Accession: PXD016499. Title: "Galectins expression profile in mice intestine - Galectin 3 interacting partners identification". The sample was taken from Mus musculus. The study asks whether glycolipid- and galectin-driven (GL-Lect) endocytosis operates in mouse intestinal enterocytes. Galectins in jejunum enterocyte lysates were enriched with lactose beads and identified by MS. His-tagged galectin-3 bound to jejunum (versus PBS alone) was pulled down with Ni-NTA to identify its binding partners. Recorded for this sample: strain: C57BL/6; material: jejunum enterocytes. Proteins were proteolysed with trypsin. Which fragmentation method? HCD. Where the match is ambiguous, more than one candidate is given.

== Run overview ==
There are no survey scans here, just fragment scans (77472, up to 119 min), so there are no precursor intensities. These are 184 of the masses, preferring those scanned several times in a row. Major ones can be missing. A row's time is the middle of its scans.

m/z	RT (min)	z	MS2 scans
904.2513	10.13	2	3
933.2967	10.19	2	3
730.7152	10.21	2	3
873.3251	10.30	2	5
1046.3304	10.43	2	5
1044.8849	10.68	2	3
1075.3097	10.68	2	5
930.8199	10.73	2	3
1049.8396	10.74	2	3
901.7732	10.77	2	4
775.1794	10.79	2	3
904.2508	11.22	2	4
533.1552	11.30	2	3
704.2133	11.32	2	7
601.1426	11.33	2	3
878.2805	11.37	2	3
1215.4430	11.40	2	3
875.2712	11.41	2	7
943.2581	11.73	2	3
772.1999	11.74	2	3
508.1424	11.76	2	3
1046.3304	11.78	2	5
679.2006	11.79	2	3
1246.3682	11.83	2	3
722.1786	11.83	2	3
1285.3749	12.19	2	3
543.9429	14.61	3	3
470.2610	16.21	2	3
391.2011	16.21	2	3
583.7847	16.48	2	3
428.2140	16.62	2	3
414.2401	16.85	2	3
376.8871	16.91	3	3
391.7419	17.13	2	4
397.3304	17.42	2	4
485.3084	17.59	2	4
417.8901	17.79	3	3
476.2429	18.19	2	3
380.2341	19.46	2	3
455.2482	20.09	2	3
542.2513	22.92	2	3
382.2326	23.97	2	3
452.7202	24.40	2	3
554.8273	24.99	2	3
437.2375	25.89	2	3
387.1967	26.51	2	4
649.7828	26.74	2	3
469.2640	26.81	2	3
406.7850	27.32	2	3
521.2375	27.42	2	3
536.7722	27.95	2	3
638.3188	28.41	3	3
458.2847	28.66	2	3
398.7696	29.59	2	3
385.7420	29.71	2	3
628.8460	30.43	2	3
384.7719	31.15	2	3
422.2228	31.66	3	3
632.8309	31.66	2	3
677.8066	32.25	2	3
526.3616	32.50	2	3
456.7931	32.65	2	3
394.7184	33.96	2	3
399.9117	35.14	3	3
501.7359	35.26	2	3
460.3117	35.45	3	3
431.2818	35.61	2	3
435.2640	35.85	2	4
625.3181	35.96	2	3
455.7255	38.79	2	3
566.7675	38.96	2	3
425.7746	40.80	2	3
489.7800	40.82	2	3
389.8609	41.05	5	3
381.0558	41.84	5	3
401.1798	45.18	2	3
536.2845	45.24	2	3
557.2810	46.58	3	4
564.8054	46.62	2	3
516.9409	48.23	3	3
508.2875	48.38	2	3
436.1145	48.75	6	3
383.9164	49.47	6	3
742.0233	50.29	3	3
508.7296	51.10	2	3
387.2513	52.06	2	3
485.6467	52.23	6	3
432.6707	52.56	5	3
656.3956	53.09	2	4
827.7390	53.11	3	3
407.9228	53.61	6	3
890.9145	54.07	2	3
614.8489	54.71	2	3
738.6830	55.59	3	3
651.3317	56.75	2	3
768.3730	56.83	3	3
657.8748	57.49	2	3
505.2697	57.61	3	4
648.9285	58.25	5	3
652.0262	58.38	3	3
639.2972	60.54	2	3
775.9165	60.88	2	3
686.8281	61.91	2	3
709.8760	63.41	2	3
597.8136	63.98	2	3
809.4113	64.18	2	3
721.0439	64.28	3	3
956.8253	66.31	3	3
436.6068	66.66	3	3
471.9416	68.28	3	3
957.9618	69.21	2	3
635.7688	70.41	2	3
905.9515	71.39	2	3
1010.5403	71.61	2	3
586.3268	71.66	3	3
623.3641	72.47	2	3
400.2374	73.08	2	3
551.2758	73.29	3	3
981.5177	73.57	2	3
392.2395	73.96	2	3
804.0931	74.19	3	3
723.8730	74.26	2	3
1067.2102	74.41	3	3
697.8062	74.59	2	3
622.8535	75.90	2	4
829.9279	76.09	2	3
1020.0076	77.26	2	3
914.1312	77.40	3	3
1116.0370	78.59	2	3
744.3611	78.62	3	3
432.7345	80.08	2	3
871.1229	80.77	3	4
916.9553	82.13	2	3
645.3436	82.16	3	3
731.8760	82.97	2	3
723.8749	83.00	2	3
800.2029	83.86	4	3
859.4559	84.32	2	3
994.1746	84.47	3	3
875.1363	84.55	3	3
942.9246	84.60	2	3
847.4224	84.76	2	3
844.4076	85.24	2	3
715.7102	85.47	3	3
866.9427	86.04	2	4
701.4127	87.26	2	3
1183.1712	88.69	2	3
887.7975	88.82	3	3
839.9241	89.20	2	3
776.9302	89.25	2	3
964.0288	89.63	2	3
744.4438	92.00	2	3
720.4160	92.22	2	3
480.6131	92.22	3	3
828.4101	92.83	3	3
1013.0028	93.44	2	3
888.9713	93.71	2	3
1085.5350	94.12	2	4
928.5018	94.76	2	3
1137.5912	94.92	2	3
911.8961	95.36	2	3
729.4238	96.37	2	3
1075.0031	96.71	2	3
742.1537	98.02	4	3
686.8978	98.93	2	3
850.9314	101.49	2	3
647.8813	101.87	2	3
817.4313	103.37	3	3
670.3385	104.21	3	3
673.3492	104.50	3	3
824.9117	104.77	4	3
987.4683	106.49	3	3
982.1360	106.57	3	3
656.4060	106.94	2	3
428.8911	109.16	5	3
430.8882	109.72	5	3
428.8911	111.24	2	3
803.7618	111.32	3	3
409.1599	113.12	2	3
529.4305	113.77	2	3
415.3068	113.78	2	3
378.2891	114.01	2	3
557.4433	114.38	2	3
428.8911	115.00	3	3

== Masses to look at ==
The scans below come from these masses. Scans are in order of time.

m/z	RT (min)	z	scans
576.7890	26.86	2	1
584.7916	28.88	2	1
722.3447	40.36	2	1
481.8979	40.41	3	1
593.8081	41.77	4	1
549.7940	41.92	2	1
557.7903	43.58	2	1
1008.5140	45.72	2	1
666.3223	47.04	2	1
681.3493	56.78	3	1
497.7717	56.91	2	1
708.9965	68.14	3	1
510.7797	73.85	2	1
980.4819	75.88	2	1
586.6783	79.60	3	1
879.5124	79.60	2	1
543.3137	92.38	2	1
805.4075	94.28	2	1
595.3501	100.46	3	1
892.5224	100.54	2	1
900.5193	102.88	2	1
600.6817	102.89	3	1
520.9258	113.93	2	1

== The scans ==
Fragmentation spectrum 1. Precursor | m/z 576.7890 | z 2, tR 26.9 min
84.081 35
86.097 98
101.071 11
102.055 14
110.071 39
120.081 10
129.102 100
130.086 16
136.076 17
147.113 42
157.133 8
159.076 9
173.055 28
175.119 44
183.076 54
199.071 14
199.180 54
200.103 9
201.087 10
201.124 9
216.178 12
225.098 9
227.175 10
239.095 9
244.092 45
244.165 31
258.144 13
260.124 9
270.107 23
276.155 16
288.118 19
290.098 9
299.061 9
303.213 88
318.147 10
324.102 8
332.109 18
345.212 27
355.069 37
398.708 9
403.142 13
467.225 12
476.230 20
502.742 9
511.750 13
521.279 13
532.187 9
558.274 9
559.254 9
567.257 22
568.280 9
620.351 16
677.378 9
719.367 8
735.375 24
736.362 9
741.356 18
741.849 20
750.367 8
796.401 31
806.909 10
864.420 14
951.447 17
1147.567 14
Peak annotations: 147.113 (y1), 345.212 (y3), 796.401 (y6), 398.708 (y6(2+)), 173.055 (b2), 244.092 (b3), 129.102 (y1-H2O), 130.086 (y1-NH3), 568.280 (prec-NH3(2+)), 84.081 (immonium K-NH3), 86.097 (immonium L/I), 136.076 (immonium Y)
Sequence: DGAIC[Carbamidomethyl]YKPTK
Est. probability: 0.99
Competing matches: nothing close

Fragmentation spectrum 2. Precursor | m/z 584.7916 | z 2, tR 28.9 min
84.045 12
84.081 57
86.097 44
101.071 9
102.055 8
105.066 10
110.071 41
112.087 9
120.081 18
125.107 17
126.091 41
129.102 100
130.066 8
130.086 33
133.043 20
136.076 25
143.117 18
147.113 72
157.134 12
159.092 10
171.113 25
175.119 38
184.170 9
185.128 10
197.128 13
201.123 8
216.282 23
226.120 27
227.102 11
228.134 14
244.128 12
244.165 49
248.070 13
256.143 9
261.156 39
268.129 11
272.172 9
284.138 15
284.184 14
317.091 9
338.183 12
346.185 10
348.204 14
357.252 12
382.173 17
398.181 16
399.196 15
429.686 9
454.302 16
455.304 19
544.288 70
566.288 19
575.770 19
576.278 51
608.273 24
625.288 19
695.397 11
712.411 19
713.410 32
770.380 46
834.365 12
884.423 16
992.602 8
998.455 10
Peak annotations: 147.113 (y1), 261.156 (y2), 544.288 (y4), 770.380 (y6), 884.423 (y7), 998.455 (y8), 171.113 (b1), 399.196 (b3), 625.288 (b5), 129.102 (y1-H2O), 130.086 (y1-NH3), 244.128 (y2-NH3), 268.129 (b2-NH3), 382.173 (b3-NH3), 608.273 (b5-NH3), 143.117 (a1), 576.278 (prec-NH3(2+)), 398.181 (int. PWN), 84.045 (immonium E-H2O), 84.081 (immonium K-NH3), 102.055 (immonium E), 159.092 (immonium W)
Sequence: [Acetyl]-KNNPEPWNK
Est. probability: 0.90
Competing matches: nothing close

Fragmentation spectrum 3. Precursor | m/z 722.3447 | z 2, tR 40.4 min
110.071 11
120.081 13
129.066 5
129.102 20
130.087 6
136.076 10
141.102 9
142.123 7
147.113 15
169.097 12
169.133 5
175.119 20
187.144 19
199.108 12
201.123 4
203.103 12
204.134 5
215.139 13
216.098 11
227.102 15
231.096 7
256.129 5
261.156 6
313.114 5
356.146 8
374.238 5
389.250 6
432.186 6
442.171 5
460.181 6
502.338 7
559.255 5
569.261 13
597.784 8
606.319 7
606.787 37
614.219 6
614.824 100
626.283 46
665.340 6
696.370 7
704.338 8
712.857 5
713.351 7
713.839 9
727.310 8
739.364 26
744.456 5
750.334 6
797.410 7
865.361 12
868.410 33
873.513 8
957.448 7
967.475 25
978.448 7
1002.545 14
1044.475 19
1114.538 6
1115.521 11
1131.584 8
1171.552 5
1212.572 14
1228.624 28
Peak annotations: 175.119 (y1), 569.261 (y4), 626.283 (y5), 739.364 (y6), 868.410 (y7), 967.475 (y8), 1114.538 (y9), 216.098 (b2), 313.114 (b4-NH3), 460.181 (b5-NH3), 559.255 (b6-NH3), 110.071 (immonium H), 120.081 (immonium F)
Sequence: TNGGFVELGPC[Carbamidomethyl]HR
Est. probability: 0.99
Competing matches: nothing close
Looks chimeric with: LTPEEEEILNKK/2 at m/z 721.89, with 147.113 (y1), 215.139 (b2), 389.250 (y3), 744.456 (y6), 1002.545 (y8), 1131.584 (y9)

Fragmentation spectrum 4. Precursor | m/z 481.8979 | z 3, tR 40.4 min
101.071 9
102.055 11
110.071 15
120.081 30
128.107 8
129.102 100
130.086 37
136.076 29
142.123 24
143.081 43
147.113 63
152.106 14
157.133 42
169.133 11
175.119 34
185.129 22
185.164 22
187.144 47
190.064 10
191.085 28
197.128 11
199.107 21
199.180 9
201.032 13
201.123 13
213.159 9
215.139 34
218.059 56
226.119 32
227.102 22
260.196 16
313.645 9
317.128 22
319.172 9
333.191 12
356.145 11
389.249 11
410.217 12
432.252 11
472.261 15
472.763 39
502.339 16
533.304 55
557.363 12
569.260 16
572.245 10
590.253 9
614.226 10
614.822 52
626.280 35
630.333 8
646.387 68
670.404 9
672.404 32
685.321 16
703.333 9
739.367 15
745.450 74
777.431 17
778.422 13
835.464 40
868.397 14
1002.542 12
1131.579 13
The same neutral mass as scan 3, at another charge and at about the same time. Recurring here: scan 3's y1, y4, y5 and y6.
Peak annotations: 175.119 (y1), 569.260 (y4), 626.280 (y5), 313.645 (y5(2+)), 739.367 (y6), 102.055 (immonium E), 110.071 (immonium H), 120.081 (immonium F)
Sequence: TNGGFVELGPC[Carbamidomethyl]HR
Est. probability: 0.90
Competing matches: nothing close
Looks chimeric with: GC[Carbamidomethyl]VITISGR/2 at m/z 481.76, with 218.059 (b2), 317.128 (b3), 319.172 (y3), 432.252 (y4), 533.304 (y5), 646.387 (y6), 745.450 (y7)

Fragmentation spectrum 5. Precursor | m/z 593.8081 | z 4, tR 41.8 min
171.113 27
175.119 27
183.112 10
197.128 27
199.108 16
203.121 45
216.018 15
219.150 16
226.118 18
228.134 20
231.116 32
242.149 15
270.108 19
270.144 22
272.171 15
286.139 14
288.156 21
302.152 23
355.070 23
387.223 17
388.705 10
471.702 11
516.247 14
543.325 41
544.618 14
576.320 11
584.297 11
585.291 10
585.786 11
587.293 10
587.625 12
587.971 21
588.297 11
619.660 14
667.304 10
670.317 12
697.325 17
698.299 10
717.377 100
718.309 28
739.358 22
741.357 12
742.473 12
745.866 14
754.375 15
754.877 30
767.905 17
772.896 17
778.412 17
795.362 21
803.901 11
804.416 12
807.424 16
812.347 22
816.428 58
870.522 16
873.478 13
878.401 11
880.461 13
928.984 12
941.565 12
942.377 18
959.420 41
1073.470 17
Peak annotations: 175.119 (y1), 272.171 (y2), 870.522 (y8), 717.377 (y13(2+)), 767.905 (y14(2+)), 816.428 (y15(2+)), 544.618 (y15(3+)), 880.461 (y17(2+)), 928.984 (y18(2+)), 619.660 (y18(3+)), 231.116 (b2), 302.152 (b3), 516.247 (b5), 670.317 (b7), 741.357 (b8), 807.424 (y15-H2O(2+)), 203.121 (a2), 226.118 (int. PGA), 242.149 (int. GAI), 270.108 (int. DPG), 270.144 (int. APT), 286.139 (int. AVD)
Sequence: MVAVDPGAPTPEEHAQGAITKPR
Est. probability: 0.99
Competing matches: nothing close

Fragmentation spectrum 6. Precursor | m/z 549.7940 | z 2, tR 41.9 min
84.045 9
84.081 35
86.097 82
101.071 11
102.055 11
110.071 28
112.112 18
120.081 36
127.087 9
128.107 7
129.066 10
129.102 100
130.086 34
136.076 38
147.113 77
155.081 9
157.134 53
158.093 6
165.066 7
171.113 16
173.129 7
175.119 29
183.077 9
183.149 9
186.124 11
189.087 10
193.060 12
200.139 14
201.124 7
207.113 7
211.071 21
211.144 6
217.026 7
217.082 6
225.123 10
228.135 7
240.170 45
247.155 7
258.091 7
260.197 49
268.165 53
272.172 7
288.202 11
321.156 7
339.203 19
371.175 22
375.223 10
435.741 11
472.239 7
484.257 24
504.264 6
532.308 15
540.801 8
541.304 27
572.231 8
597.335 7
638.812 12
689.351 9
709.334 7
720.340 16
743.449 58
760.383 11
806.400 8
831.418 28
Peak annotations: 147.113 (y1), 260.197 (y2), 375.223 (y3), 504.264 (y4), 689.351 (y6), 760.383 (y7), 831.418 (y8), 268.165 (b2), 339.203 (b3), 129.102 (y1-H2O), 130.086 (y1-NH3), 112.112 (a1), 240.170 (a2), 84.045 (immonium E-H2O), 84.081 (immonium K-NH3), 86.097 (immonium L/I), 101.071 (immonium Q), 102.055 (immonium E)
Sequence: [Delta:H(2)C(2)]-LQAANAEDIK
Est. probability: 0.90
Competing matches: nothing close

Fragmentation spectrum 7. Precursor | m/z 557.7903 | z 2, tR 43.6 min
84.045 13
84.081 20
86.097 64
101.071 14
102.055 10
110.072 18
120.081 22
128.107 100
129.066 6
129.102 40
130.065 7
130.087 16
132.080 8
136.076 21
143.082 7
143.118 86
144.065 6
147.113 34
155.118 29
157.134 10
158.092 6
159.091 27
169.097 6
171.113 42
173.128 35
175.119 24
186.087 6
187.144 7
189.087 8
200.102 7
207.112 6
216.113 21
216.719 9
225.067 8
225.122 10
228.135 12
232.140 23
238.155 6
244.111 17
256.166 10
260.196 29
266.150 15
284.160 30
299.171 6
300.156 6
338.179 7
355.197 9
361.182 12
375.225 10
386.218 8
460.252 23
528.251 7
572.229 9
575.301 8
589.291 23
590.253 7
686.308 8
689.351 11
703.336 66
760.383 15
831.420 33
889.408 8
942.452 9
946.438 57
Compared with scan 6, this peptide measures about 15.99 Da heavier. The peaks in common include scan 6's y1, y2, y3, y6, y7 and y8. Shifted by that mass: that scan's b2 to 284.160, b3 to 355.197.
Peak annotations: 147.113 (y1), 260.196 (y2), 375.225 (y3), 575.301 (y5), 689.351 (y6), 760.383 (y7), 831.420 (y8), 284.160 (b2), 355.197 (b3), 129.102 (y1-H2O), 130.087 (y1-NH3), 942.452 (y9-NH3), 266.150 (b2-H2O), 128.107 (a1), 256.166 (a2), 84.045 (immonium E-H2O), 84.081 (immonium K-NH3), 86.097 (immonium L/I), 101.071 (immonium Q), 102.055 (immonium E)
Sequence: [Acetyl]-LQAANAEDIK
Est. probability: 0.90
Competing matches: nothing close

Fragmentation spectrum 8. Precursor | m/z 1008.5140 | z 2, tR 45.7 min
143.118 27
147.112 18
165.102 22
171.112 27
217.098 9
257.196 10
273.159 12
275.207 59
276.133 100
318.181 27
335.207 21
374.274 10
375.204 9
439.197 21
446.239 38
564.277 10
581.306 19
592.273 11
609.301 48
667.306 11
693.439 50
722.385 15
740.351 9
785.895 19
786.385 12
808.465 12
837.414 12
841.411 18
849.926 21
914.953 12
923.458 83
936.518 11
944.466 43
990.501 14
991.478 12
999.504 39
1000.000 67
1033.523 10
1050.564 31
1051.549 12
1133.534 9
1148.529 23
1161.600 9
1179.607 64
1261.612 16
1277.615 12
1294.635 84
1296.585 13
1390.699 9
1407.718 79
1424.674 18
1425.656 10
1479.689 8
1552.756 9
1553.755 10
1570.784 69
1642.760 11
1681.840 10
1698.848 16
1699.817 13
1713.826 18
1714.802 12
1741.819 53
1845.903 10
Peak annotations: 147.112 (y1), 275.207 (y2), 374.274 (y3), 693.439 (y5), 808.465 (y6), 936.518 (y7), 1050.564 (y8), 1179.607 (y9), 1294.635 (y10), 1407.718 (y11), 1570.784 (y12), 785.895 (y12(2+)), 1698.848 (y13), 849.926 (y13(2+)), 1845.903 (y14), 923.458 (y14(2+)), 171.112 (b2), 318.181 (b3), 446.239 (b4), 609.301 (b5), 722.385 (b6), 837.414 (b7), 1479.689 (b12), 740.351 (b12(2+)), 1642.760 (b13), 1741.819 (b14), 257.196 (y2-H2O), 1161.600 (y9-H2O), 581.306 (y9-H2O(2+)), 1277.615 (y10-NH3), 1390.699 (y11-NH3), 1553.755 (y12-NH3), 841.411 (y13-NH3(2+)), 914.953 (y14-NH3(2+)), 592.273 (b5-NH3), 143.118 (a2), 1713.826 (a14), 999.504 (prec-H2O(2+)), 1000.000 (prec-NH3(2+)), 276.133 (int. FQ), 375.204 (int. VFQ), 439.197 (int. FQY)
Sequence: AVFQYIDENQDRYVKK
Est. probability: 0.99
Competing matches: nothing close

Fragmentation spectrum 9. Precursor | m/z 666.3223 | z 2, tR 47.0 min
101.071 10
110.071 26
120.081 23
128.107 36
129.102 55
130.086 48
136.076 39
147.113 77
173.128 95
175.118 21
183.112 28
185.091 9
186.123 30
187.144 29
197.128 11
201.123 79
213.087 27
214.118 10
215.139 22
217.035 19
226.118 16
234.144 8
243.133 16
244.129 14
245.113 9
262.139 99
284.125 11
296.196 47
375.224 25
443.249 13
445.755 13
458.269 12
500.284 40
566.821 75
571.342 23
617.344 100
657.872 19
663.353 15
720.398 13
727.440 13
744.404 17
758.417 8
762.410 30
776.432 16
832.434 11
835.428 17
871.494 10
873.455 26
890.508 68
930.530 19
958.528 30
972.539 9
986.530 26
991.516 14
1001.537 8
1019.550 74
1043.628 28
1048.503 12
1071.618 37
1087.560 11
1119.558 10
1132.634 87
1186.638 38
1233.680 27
Peak annotations: 147.113 (y1), 234.144 (y2), 832.434 (y7), 1048.503 (y9), 1119.558 (y10), 213.087 (b2), 284.125 (b3), 129.102 (y1-H2O), 130.086 (y1-NH3), 185.091 (a2)
Sequence: [Delta:H(2)C(2)]-EGASEEEINLSK
Est. probability: 0.35
Competing matches: anything else (confidence 0.65)

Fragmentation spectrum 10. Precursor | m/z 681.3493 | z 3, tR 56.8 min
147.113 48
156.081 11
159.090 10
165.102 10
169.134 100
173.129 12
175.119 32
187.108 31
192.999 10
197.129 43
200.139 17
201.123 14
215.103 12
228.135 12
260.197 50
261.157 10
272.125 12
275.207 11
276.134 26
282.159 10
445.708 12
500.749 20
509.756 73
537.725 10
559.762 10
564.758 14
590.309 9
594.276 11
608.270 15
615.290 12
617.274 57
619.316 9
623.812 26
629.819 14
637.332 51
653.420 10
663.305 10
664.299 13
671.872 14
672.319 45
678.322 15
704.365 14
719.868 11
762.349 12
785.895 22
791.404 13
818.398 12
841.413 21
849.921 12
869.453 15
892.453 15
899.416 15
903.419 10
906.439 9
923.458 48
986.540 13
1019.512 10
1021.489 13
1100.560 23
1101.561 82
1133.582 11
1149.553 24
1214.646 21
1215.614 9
Peak annotations: 147.113 (y1), 275.207 (y2), 590.309 (y9(2+)), 704.365 (y11(2+)), 785.895 (y12(2+)), 849.921 (y13(2+)), 923.458 (y14(2+)), 197.129 (b2), 841.413 (y13-NH3(2+)), 169.134 (a2)
Sequence: [Delta:H(2)C(2)]-AVFQYIDENQDRYVKK
Est. probability: 0.30
Competing matches: anything else (confidence 0.70)

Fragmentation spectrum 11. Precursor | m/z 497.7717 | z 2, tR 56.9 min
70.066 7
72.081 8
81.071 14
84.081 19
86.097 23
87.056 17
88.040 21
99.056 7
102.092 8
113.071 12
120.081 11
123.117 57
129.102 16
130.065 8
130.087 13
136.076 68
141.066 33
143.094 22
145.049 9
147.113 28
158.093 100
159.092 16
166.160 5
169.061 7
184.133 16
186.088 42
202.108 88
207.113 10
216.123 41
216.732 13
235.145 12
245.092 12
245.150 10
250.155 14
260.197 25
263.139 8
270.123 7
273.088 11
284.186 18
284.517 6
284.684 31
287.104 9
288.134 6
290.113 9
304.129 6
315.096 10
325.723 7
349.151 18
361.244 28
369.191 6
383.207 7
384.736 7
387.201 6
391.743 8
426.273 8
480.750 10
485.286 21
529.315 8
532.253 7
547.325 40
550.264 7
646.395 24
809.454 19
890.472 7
Peak annotations: 147.113 (y1), 260.197 (y2), 361.244 (y3), 547.325 (y4), 646.395 (y5), 809.454 (y6), 186.088 (b2), 349.151 (b3), 129.102 (y1-H2O), 130.087 (y1-NH3), 529.315 (y4-H2O), 169.061 (b2-NH3), 87.056 (a1), 158.093 (a2), 235.145 (int. YV-CO), 263.139 (int. YV), 270.123 (int. WT-H2O), 288.134 (int. WT), 369.191 (int. VWT-H2O), 387.201 (int. VWT), 550.264 (int. YVWT), 72.081 (immonium V), 84.081 (immonium K-NH3), 86.097 (immonium L/I), 136.076 (immonium Y), 159.092 (immonium W)
Sequence: NAYVWTLK
Est. probability: 0.99
Competing matches: nothing close

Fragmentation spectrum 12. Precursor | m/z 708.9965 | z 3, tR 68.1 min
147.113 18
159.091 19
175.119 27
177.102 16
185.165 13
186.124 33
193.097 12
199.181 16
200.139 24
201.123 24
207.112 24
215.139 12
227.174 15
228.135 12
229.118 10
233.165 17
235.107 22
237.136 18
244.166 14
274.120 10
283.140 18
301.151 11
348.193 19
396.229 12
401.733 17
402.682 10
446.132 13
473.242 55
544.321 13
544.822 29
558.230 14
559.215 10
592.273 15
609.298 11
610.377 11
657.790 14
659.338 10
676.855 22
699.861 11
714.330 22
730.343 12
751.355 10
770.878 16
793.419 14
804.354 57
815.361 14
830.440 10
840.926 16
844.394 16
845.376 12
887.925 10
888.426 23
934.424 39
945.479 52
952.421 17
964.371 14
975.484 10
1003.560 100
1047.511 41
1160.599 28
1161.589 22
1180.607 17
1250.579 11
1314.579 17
Peak annotations: none made
Sequence: no peptide assigned

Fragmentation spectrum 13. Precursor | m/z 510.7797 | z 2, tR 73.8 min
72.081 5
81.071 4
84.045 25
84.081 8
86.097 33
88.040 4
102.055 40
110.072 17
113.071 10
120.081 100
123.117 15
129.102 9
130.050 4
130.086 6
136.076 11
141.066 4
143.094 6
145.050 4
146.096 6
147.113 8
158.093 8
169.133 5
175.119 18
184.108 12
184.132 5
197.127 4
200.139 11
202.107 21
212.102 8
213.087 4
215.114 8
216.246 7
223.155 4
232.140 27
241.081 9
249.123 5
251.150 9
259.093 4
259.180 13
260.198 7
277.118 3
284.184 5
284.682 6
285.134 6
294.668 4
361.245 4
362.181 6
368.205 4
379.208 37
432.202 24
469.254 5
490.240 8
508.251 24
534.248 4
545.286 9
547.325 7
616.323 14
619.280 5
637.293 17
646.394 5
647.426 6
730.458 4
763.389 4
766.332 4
Relative to scan 11, the neutral mass is about 26.02 Da heavier. The peaks in common include that scan's y1, y2, y3, y4 and y5. Shifted by that mass: scan 11's b2 to 212.102.
Peak annotations: 147.113 (y1), 260.198 (y2), 361.245 (y3), 547.325 (y4), 646.394 (y5), 141.066 (b1), 212.102 (b2), 129.102 (y1-H2O), 130.086 (y1-NH3), 113.071 (a1), 184.108 (a2), 72.081 (immonium V), 84.081 (immonium K-NH3), 86.097 (immonium L/I), 136.076 (immonium Y)
Sequence: [Delta:H(2)C(2)]-NAYVWTLK
Est. probability: 0.75
Competing matches: anything else (confidence 0.25)

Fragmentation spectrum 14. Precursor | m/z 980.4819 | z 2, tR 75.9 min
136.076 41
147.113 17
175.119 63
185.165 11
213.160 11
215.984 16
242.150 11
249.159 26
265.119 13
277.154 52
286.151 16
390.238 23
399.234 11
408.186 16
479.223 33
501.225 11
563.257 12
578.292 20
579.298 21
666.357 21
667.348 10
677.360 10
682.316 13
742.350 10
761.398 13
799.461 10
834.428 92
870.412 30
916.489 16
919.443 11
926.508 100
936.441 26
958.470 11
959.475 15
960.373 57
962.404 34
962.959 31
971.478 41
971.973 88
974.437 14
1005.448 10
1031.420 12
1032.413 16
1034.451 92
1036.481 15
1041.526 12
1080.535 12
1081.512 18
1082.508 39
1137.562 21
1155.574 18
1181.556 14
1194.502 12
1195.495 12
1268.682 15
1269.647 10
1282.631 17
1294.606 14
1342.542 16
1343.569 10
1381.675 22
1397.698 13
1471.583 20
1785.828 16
Peak annotations: 175.119 (y1), 666.357 (y5), 926.508 (y7), 1041.526 (y8), 1155.574 (y9), 578.292 (y9(2+)), 1397.698 (y11), 834.428 (y14(2+)), 563.257 (b5), 1034.451 (b9), 1294.606 (b11), 1785.828 (b15), 286.151 (y2-NH3), 399.234 (y3-NH3), 1137.562 (y9-H2O), 682.316 (b12-H2O(2+)), 265.119 (a2), 971.478 (prec-H2O(2+)), 971.973 (prec-NH3(2+)), 242.150 (int. LQ), 249.159 (int. YL-CO), 277.154 (int. YL), 136.076 (immonium Y)
Sequence: YEGGRELNDFISYLQR
Est. probability: 0.99
Competing matches: nothing close

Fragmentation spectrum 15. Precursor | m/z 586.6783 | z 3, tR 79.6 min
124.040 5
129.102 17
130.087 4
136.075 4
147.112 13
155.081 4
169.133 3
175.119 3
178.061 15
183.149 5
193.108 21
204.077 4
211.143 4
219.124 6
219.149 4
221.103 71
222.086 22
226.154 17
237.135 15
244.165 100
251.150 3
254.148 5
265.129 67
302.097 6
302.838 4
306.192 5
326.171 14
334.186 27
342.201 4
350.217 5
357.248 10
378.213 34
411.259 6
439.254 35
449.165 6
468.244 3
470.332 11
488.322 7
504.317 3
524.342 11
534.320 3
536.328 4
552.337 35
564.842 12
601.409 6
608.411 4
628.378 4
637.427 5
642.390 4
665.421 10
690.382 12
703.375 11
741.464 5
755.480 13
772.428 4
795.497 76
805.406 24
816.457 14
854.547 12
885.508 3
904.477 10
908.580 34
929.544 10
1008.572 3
Peak annotations: 147.112 (y1), 244.165 (y2), 357.248 (y3), 504.317 (y4), 690.382 (y6), 805.406 (y7), 904.477 (y8), 488.322 (b4), 601.409 (b5), 755.480 (b7), 854.547 (b8), 129.102 (y1-H2O), 130.087 (y1-NH3), 226.154 (y2-H2O), 219.149 (a2), 254.148 (int. PGV), 302.097 (int. DGE), 449.165 (int. DGEF), 468.244 (int. PGVVD)
Sequence: VFKIIPGVVDGEFLPK
Est. probability: 0.99
Competing matches: nothing close

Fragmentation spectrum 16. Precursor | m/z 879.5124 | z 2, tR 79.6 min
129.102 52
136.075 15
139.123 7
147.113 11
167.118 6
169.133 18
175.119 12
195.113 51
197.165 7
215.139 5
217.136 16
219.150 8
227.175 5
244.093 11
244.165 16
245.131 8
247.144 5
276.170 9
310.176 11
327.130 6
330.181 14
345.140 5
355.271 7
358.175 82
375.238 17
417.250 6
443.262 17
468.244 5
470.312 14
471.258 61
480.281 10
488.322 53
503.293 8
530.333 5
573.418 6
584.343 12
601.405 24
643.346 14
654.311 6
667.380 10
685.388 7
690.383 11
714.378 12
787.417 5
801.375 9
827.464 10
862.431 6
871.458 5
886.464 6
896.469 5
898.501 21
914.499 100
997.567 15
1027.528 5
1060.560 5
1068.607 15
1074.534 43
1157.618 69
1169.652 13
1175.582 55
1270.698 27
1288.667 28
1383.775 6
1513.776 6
The same neutral mass as scan 15, in a different charge state and at about the same time. Recurring here: scan 15's b4, b5, y1, y2 and y6.
Peak annotations: 147.113 (y1), 244.165 (y2), 690.383 (y6), 1060.560 (y10), 1157.618 (y11), 1270.698 (y12), 1383.775 (y13), 247.144 (b2), 375.238 (b3), 488.322 (b4), 601.405 (b5), 129.102 (y1-H2O), 886.464 (y8-H2O), 470.312 (b4-H2O), 219.150 (a2), 355.271 (int. KII), 468.244 (int. PGVVD)
Sequence: VFKIIPGVVDGEFLPK
Est. probability: 0.99
Competing matches: nothing close

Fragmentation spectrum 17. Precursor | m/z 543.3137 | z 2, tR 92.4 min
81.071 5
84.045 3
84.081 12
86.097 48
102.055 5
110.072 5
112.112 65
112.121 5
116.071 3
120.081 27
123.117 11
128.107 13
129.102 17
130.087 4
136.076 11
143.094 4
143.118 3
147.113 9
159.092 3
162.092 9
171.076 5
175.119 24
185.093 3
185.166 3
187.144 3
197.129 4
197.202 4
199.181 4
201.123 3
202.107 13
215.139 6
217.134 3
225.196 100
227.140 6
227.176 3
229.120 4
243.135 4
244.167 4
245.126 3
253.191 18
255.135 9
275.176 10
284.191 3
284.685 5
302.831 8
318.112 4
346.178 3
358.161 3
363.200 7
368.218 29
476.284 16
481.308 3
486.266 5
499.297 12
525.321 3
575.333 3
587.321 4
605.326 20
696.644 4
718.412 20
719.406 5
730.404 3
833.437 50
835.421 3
Peak annotations: 175.119 (y1), 363.200 (y3), 476.284 (y4), 605.326 (y5), 718.412 (y6), 833.437 (y7), 253.191 (b2), 368.218 (b3), 245.126 (y2-NH3), 587.321 (y5-H2O), 112.112 (a1), 225.196 (a2), 187.144 (int. LT-CO), 197.129 (int. LT-H2O), 201.123 (int. LD-CO), 215.139 (int. LT), 229.120 (int. LD), 243.135 (int. LE), 358.161 (int. DLE), 84.045 (immonium E-H2O), 86.097 (immonium L/I), 102.055 (immonium E)
Sequence: [Delta:H(2)C(2)]-LLDLELTSR
Est. probability: 0.85
Competing matches: anything else (confidence 0.15)

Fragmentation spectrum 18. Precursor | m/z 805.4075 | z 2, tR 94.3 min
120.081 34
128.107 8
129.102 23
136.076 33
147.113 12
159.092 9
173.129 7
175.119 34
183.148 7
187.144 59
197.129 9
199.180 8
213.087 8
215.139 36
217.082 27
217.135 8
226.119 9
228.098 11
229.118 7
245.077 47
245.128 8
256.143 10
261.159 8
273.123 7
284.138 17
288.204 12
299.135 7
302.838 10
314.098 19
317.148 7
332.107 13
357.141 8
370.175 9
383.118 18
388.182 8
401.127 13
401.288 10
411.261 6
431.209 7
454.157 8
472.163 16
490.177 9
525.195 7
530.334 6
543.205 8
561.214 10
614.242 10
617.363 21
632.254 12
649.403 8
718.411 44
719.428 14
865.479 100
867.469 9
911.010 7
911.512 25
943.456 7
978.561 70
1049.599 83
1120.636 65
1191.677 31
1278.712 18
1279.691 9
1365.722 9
Peak annotations: 175.119 (y1), 1120.636 (y9), 1278.712 (y11), 1365.722 (y12), 245.077 (b2), 332.107 (b3), 490.177 (b5), 314.098 (b3-H2O), 472.163 (b5-H2O), 217.082 (a2), 136.076 (immonium Y)
Sequence: EDSASLLYEKEIGR
Est. probability: 0.55
Competing matches: EDSSALLYEKEIGR (confidence 0.35)
The order of two neighbouring residues is in doubt.

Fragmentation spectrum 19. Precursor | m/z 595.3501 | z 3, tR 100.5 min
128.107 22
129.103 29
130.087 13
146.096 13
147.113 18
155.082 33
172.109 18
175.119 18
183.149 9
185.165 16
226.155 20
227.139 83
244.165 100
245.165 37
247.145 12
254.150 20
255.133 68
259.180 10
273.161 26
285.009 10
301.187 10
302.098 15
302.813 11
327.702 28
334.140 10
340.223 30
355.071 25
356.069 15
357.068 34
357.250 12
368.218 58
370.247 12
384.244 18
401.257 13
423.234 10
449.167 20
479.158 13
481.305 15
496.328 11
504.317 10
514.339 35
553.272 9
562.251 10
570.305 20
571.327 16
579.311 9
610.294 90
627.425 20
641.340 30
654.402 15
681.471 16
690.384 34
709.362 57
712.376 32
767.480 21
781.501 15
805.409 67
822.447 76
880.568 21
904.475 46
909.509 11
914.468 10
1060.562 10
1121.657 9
Compared with scan 15, the neutral mass is about 26.02 Da heavier. Recurring here: scan 15's y1, y2, y3, y4, y6, y7 and y8. Shifted by that mass: that scan's b4 to 514.339, b5 to 627.425, b7 to 781.501, b8 to 880.568.
Peak annotations: 147.113 (y1), 244.165 (y2), 357.250 (y3), 504.317 (y4), 690.384 (y6), 805.409 (y7), 904.475 (y8), 1060.562 (y10), 579.311 (y11(2+)), 273.161 (b2), 401.257 (b3), 514.339 (b4), 627.425 (b5), 781.501 (b7), 880.568 (b8), 129.103 (y1-H2O), 130.087 (y1-NH3), 226.155 (y2-H2O), 227.139 (y2-NH3), 340.223 (y3-NH3), 570.305 (y11-H2O(2+)), 496.328 (b4-H2O), 245.165 (a2), 254.150 (int. PGV), 302.098 (int. DGE), 334.140 (int. GEF), 449.167 (int. DGEF)
Sequence: [Delta:H(2)C(2)]-VFKIIPGVVDGEFLPK
Est. probability: 0.80
Competing matches: anything else (confidence 0.20)

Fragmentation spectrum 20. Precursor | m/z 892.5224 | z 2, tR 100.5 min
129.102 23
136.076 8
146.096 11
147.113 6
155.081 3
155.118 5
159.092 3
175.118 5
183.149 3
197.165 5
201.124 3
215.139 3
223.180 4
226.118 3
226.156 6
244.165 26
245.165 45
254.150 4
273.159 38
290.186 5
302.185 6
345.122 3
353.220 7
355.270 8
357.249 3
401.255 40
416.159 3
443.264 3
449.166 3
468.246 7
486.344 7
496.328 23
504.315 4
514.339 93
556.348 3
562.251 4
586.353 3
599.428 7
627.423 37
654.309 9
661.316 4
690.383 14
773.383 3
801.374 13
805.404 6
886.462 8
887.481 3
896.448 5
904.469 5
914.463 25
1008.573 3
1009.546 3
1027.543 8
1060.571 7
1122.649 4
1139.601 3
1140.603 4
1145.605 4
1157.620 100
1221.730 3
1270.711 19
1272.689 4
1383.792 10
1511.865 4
Relative to scan 15, the neutral mass is about 26.02 Da heavier. Shared peaks include scan 15's y1, y2, y3, y4, y6, y7 and y8. Moved by the same mass: that scan's b4 to 514.339, b5 to 627.423.
Peak annotations: 147.113 (y1), 244.165 (y2), 357.249 (y3), 504.315 (y4), 690.383 (y6), 805.404 (y7), 904.469 (y8), 1060.571 (y10), 1157.620 (y11), 1270.711 (y12), 1383.792 (y13), 273.159 (b2), 401.255 (b3), 514.339 (b4), 627.423 (b5), 129.102 (y1-H2O), 226.156 (y2-H2O), 886.462 (y8-H2O), 1139.601 (y11-H2O), 1140.603 (y11-NH3), 496.328 (b4-H2O), 245.165 (a2), 486.344 (a4), 599.428 (a5), 155.081 (int. PG), 254.150 (int. PGV), 353.220 (int. PGVV), 355.270 (int. KII), 449.166 (int. DGEF), 468.246 (int. PGVVD)
Sequence: [Delta:H(2)C(2)]-VFKIIPGVVDGEFLPK
Est. probability: 0.90
Competing matches: nothing close

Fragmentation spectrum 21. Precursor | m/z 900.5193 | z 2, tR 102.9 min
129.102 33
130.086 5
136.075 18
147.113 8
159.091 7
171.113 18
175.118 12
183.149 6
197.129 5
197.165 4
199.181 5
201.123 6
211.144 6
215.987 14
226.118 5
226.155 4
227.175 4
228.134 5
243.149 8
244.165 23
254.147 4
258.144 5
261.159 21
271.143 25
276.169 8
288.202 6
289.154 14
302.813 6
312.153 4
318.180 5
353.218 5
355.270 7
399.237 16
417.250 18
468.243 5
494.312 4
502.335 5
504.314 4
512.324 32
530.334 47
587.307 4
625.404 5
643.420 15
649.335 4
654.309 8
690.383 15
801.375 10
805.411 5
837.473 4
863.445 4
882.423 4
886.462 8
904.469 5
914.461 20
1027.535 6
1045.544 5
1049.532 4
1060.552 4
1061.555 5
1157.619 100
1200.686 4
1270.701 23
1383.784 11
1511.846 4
Against scan 15, this peptide measures about 42.01 Da heavier. Shared peaks include scan 15's y1, y2, y4, y6, y7 and y8. Shifted by that mass: scan 15's b4 to 530.334, b5 to 643.420.
Peak annotations: 147.113 (y1), 244.165 (y2), 504.314 (y4), 690.383 (y6), 805.411 (y7), 904.469 (y8), 1060.552 (y10), 1157.619 (y11), 1270.701 (y12), 1383.784 (y13), 289.154 (b2), 417.250 (b3), 530.334 (b4), 643.420 (b5), 129.102 (y1-H2O), 130.086 (y1-NH3), 226.155 (y2-H2O), 886.462 (y8-H2O), 271.143 (b2-H2O), 399.237 (b3-H2O), 512.324 (b4-H2O), 625.404 (b5-H2O), 261.159 (a2), 502.335 (a4), 183.149 (int. IP-CO), 199.181 (int. II-CO), 211.144 (int. IP), 227.175 (int. II), 276.169 (int. FK), 353.218 (int. PGVV), 355.270 (int. KII), 468.243 (int. PGVVD)
Sequence: [Acetyl]-VFKIIPGVVDGEFLPK
Est. probability: 0.85
Competing matches: anything else (confidence 0.15)

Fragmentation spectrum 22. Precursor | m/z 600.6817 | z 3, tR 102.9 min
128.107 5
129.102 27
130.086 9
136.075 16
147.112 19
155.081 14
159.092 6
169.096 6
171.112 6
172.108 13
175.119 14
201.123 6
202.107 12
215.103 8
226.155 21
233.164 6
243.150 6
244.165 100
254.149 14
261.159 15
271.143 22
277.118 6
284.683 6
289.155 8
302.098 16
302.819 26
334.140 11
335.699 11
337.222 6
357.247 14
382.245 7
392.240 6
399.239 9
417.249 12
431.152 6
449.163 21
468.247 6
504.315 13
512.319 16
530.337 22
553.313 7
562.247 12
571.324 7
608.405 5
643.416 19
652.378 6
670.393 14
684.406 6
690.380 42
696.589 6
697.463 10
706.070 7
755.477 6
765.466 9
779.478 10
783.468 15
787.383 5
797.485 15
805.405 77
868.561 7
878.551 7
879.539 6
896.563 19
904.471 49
Same neutral mass as scan 21, in a different charge state and at about the same time. Recurring here: scan 21's b4, b5, y1, y2, y4, y6, y7 and y8.
Peak annotations: 147.112 (y1), 244.165 (y2), 357.247 (y3), 504.315 (y4), 690.380 (y6), 805.405 (y7), 904.471 (y8), 289.155 (b2), 417.249 (b3), 530.337 (b4), 643.416 (b5), 797.485 (b7), 896.563 (b8), 129.102 (y1-H2O), 130.086 (y1-NH3), 226.155 (y2-H2O), 787.383 (y7-H2O), 271.143 (b2-H2O), 399.239 (b3-H2O), 512.319 (b4-H2O), 779.478 (b7-H2O), 878.551 (b8-H2O), 879.539 (b8-NH3), 261.159 (a2), 868.561 (a8), 155.081 (int. PG), 215.103 (int. VD), 254.149 (int. PGV), 277.118 (int. EF), 302.098 (int. DGE), 334.140 (int. GEF), 449.163 (int. DGEF), 468.247 (int. PGVVD)
Sequence: [Acetyl]-VFKIIPGVVDGEFLPK
Est. probability: 0.80
Competing matches: anything else (confidence 0.20)

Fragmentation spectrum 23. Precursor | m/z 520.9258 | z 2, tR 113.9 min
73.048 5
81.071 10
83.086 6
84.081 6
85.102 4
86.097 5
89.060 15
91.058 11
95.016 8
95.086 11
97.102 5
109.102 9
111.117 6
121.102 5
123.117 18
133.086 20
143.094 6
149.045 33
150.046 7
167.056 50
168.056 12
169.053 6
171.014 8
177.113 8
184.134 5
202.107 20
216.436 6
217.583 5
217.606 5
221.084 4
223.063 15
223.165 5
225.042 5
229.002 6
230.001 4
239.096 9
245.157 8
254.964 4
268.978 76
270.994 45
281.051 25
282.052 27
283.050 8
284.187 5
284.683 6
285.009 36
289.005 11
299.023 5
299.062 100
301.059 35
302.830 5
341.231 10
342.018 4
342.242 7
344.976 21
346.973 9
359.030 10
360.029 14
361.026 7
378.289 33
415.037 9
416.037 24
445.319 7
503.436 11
Peak annotations: none made
Sequence: no reliable match

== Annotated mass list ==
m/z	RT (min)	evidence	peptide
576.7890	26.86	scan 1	DGAIC[Carbamidomethyl]YKPTK
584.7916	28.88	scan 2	[Acetyl]-KNNPEPWNK
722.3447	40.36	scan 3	TNGGFVELGPC[Carbamidomethyl]HR
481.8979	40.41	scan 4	TNGGFVELGPC[Carbamidomethyl]HR
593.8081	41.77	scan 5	MVAVDPGAPTPEEHAQGAITKPR
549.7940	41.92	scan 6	[Delta:H(2)C(2)]-LQAANAEDIK
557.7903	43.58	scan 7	[Acetyl]-LQAANAEDIK
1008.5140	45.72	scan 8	AVFQYIDENQDRYVKK
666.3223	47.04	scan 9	[Delta:H(2)C(2)]-EGASEEEINLSK (only a guess)
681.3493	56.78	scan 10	[Delta:H(2)C(2)]-AVFQYIDENQDRYVKK (only a guess)
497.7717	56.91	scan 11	NAYVWTLK
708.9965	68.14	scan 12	unknown
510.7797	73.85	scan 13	[Delta:H(2)C(2)]-NAYVWTLK (uncertain)
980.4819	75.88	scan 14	YEGGRELNDFISYLQR
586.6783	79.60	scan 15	VFKIIPGVVDGEFLPK
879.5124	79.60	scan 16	VFKIIPGVVDGEFLPK
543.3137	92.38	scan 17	[Delta:H(2)C(2)]-LLDLELTSR
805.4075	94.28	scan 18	EDSASLLYEKEIGR (uncertain)
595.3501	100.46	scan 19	[Delta:H(2)C(2)]-VFKIIPGVVDGEFLPK (uncertain)
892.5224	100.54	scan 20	[Delta:H(2)C(2)]-VFKIIPGVVDGEFLPK
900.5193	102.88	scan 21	[Acetyl]-VFKIIPGVVDGEFLPK
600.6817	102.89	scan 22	[Acetyl]-VFKIIPGVVDGEFLPK (uncertain)
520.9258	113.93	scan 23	unknown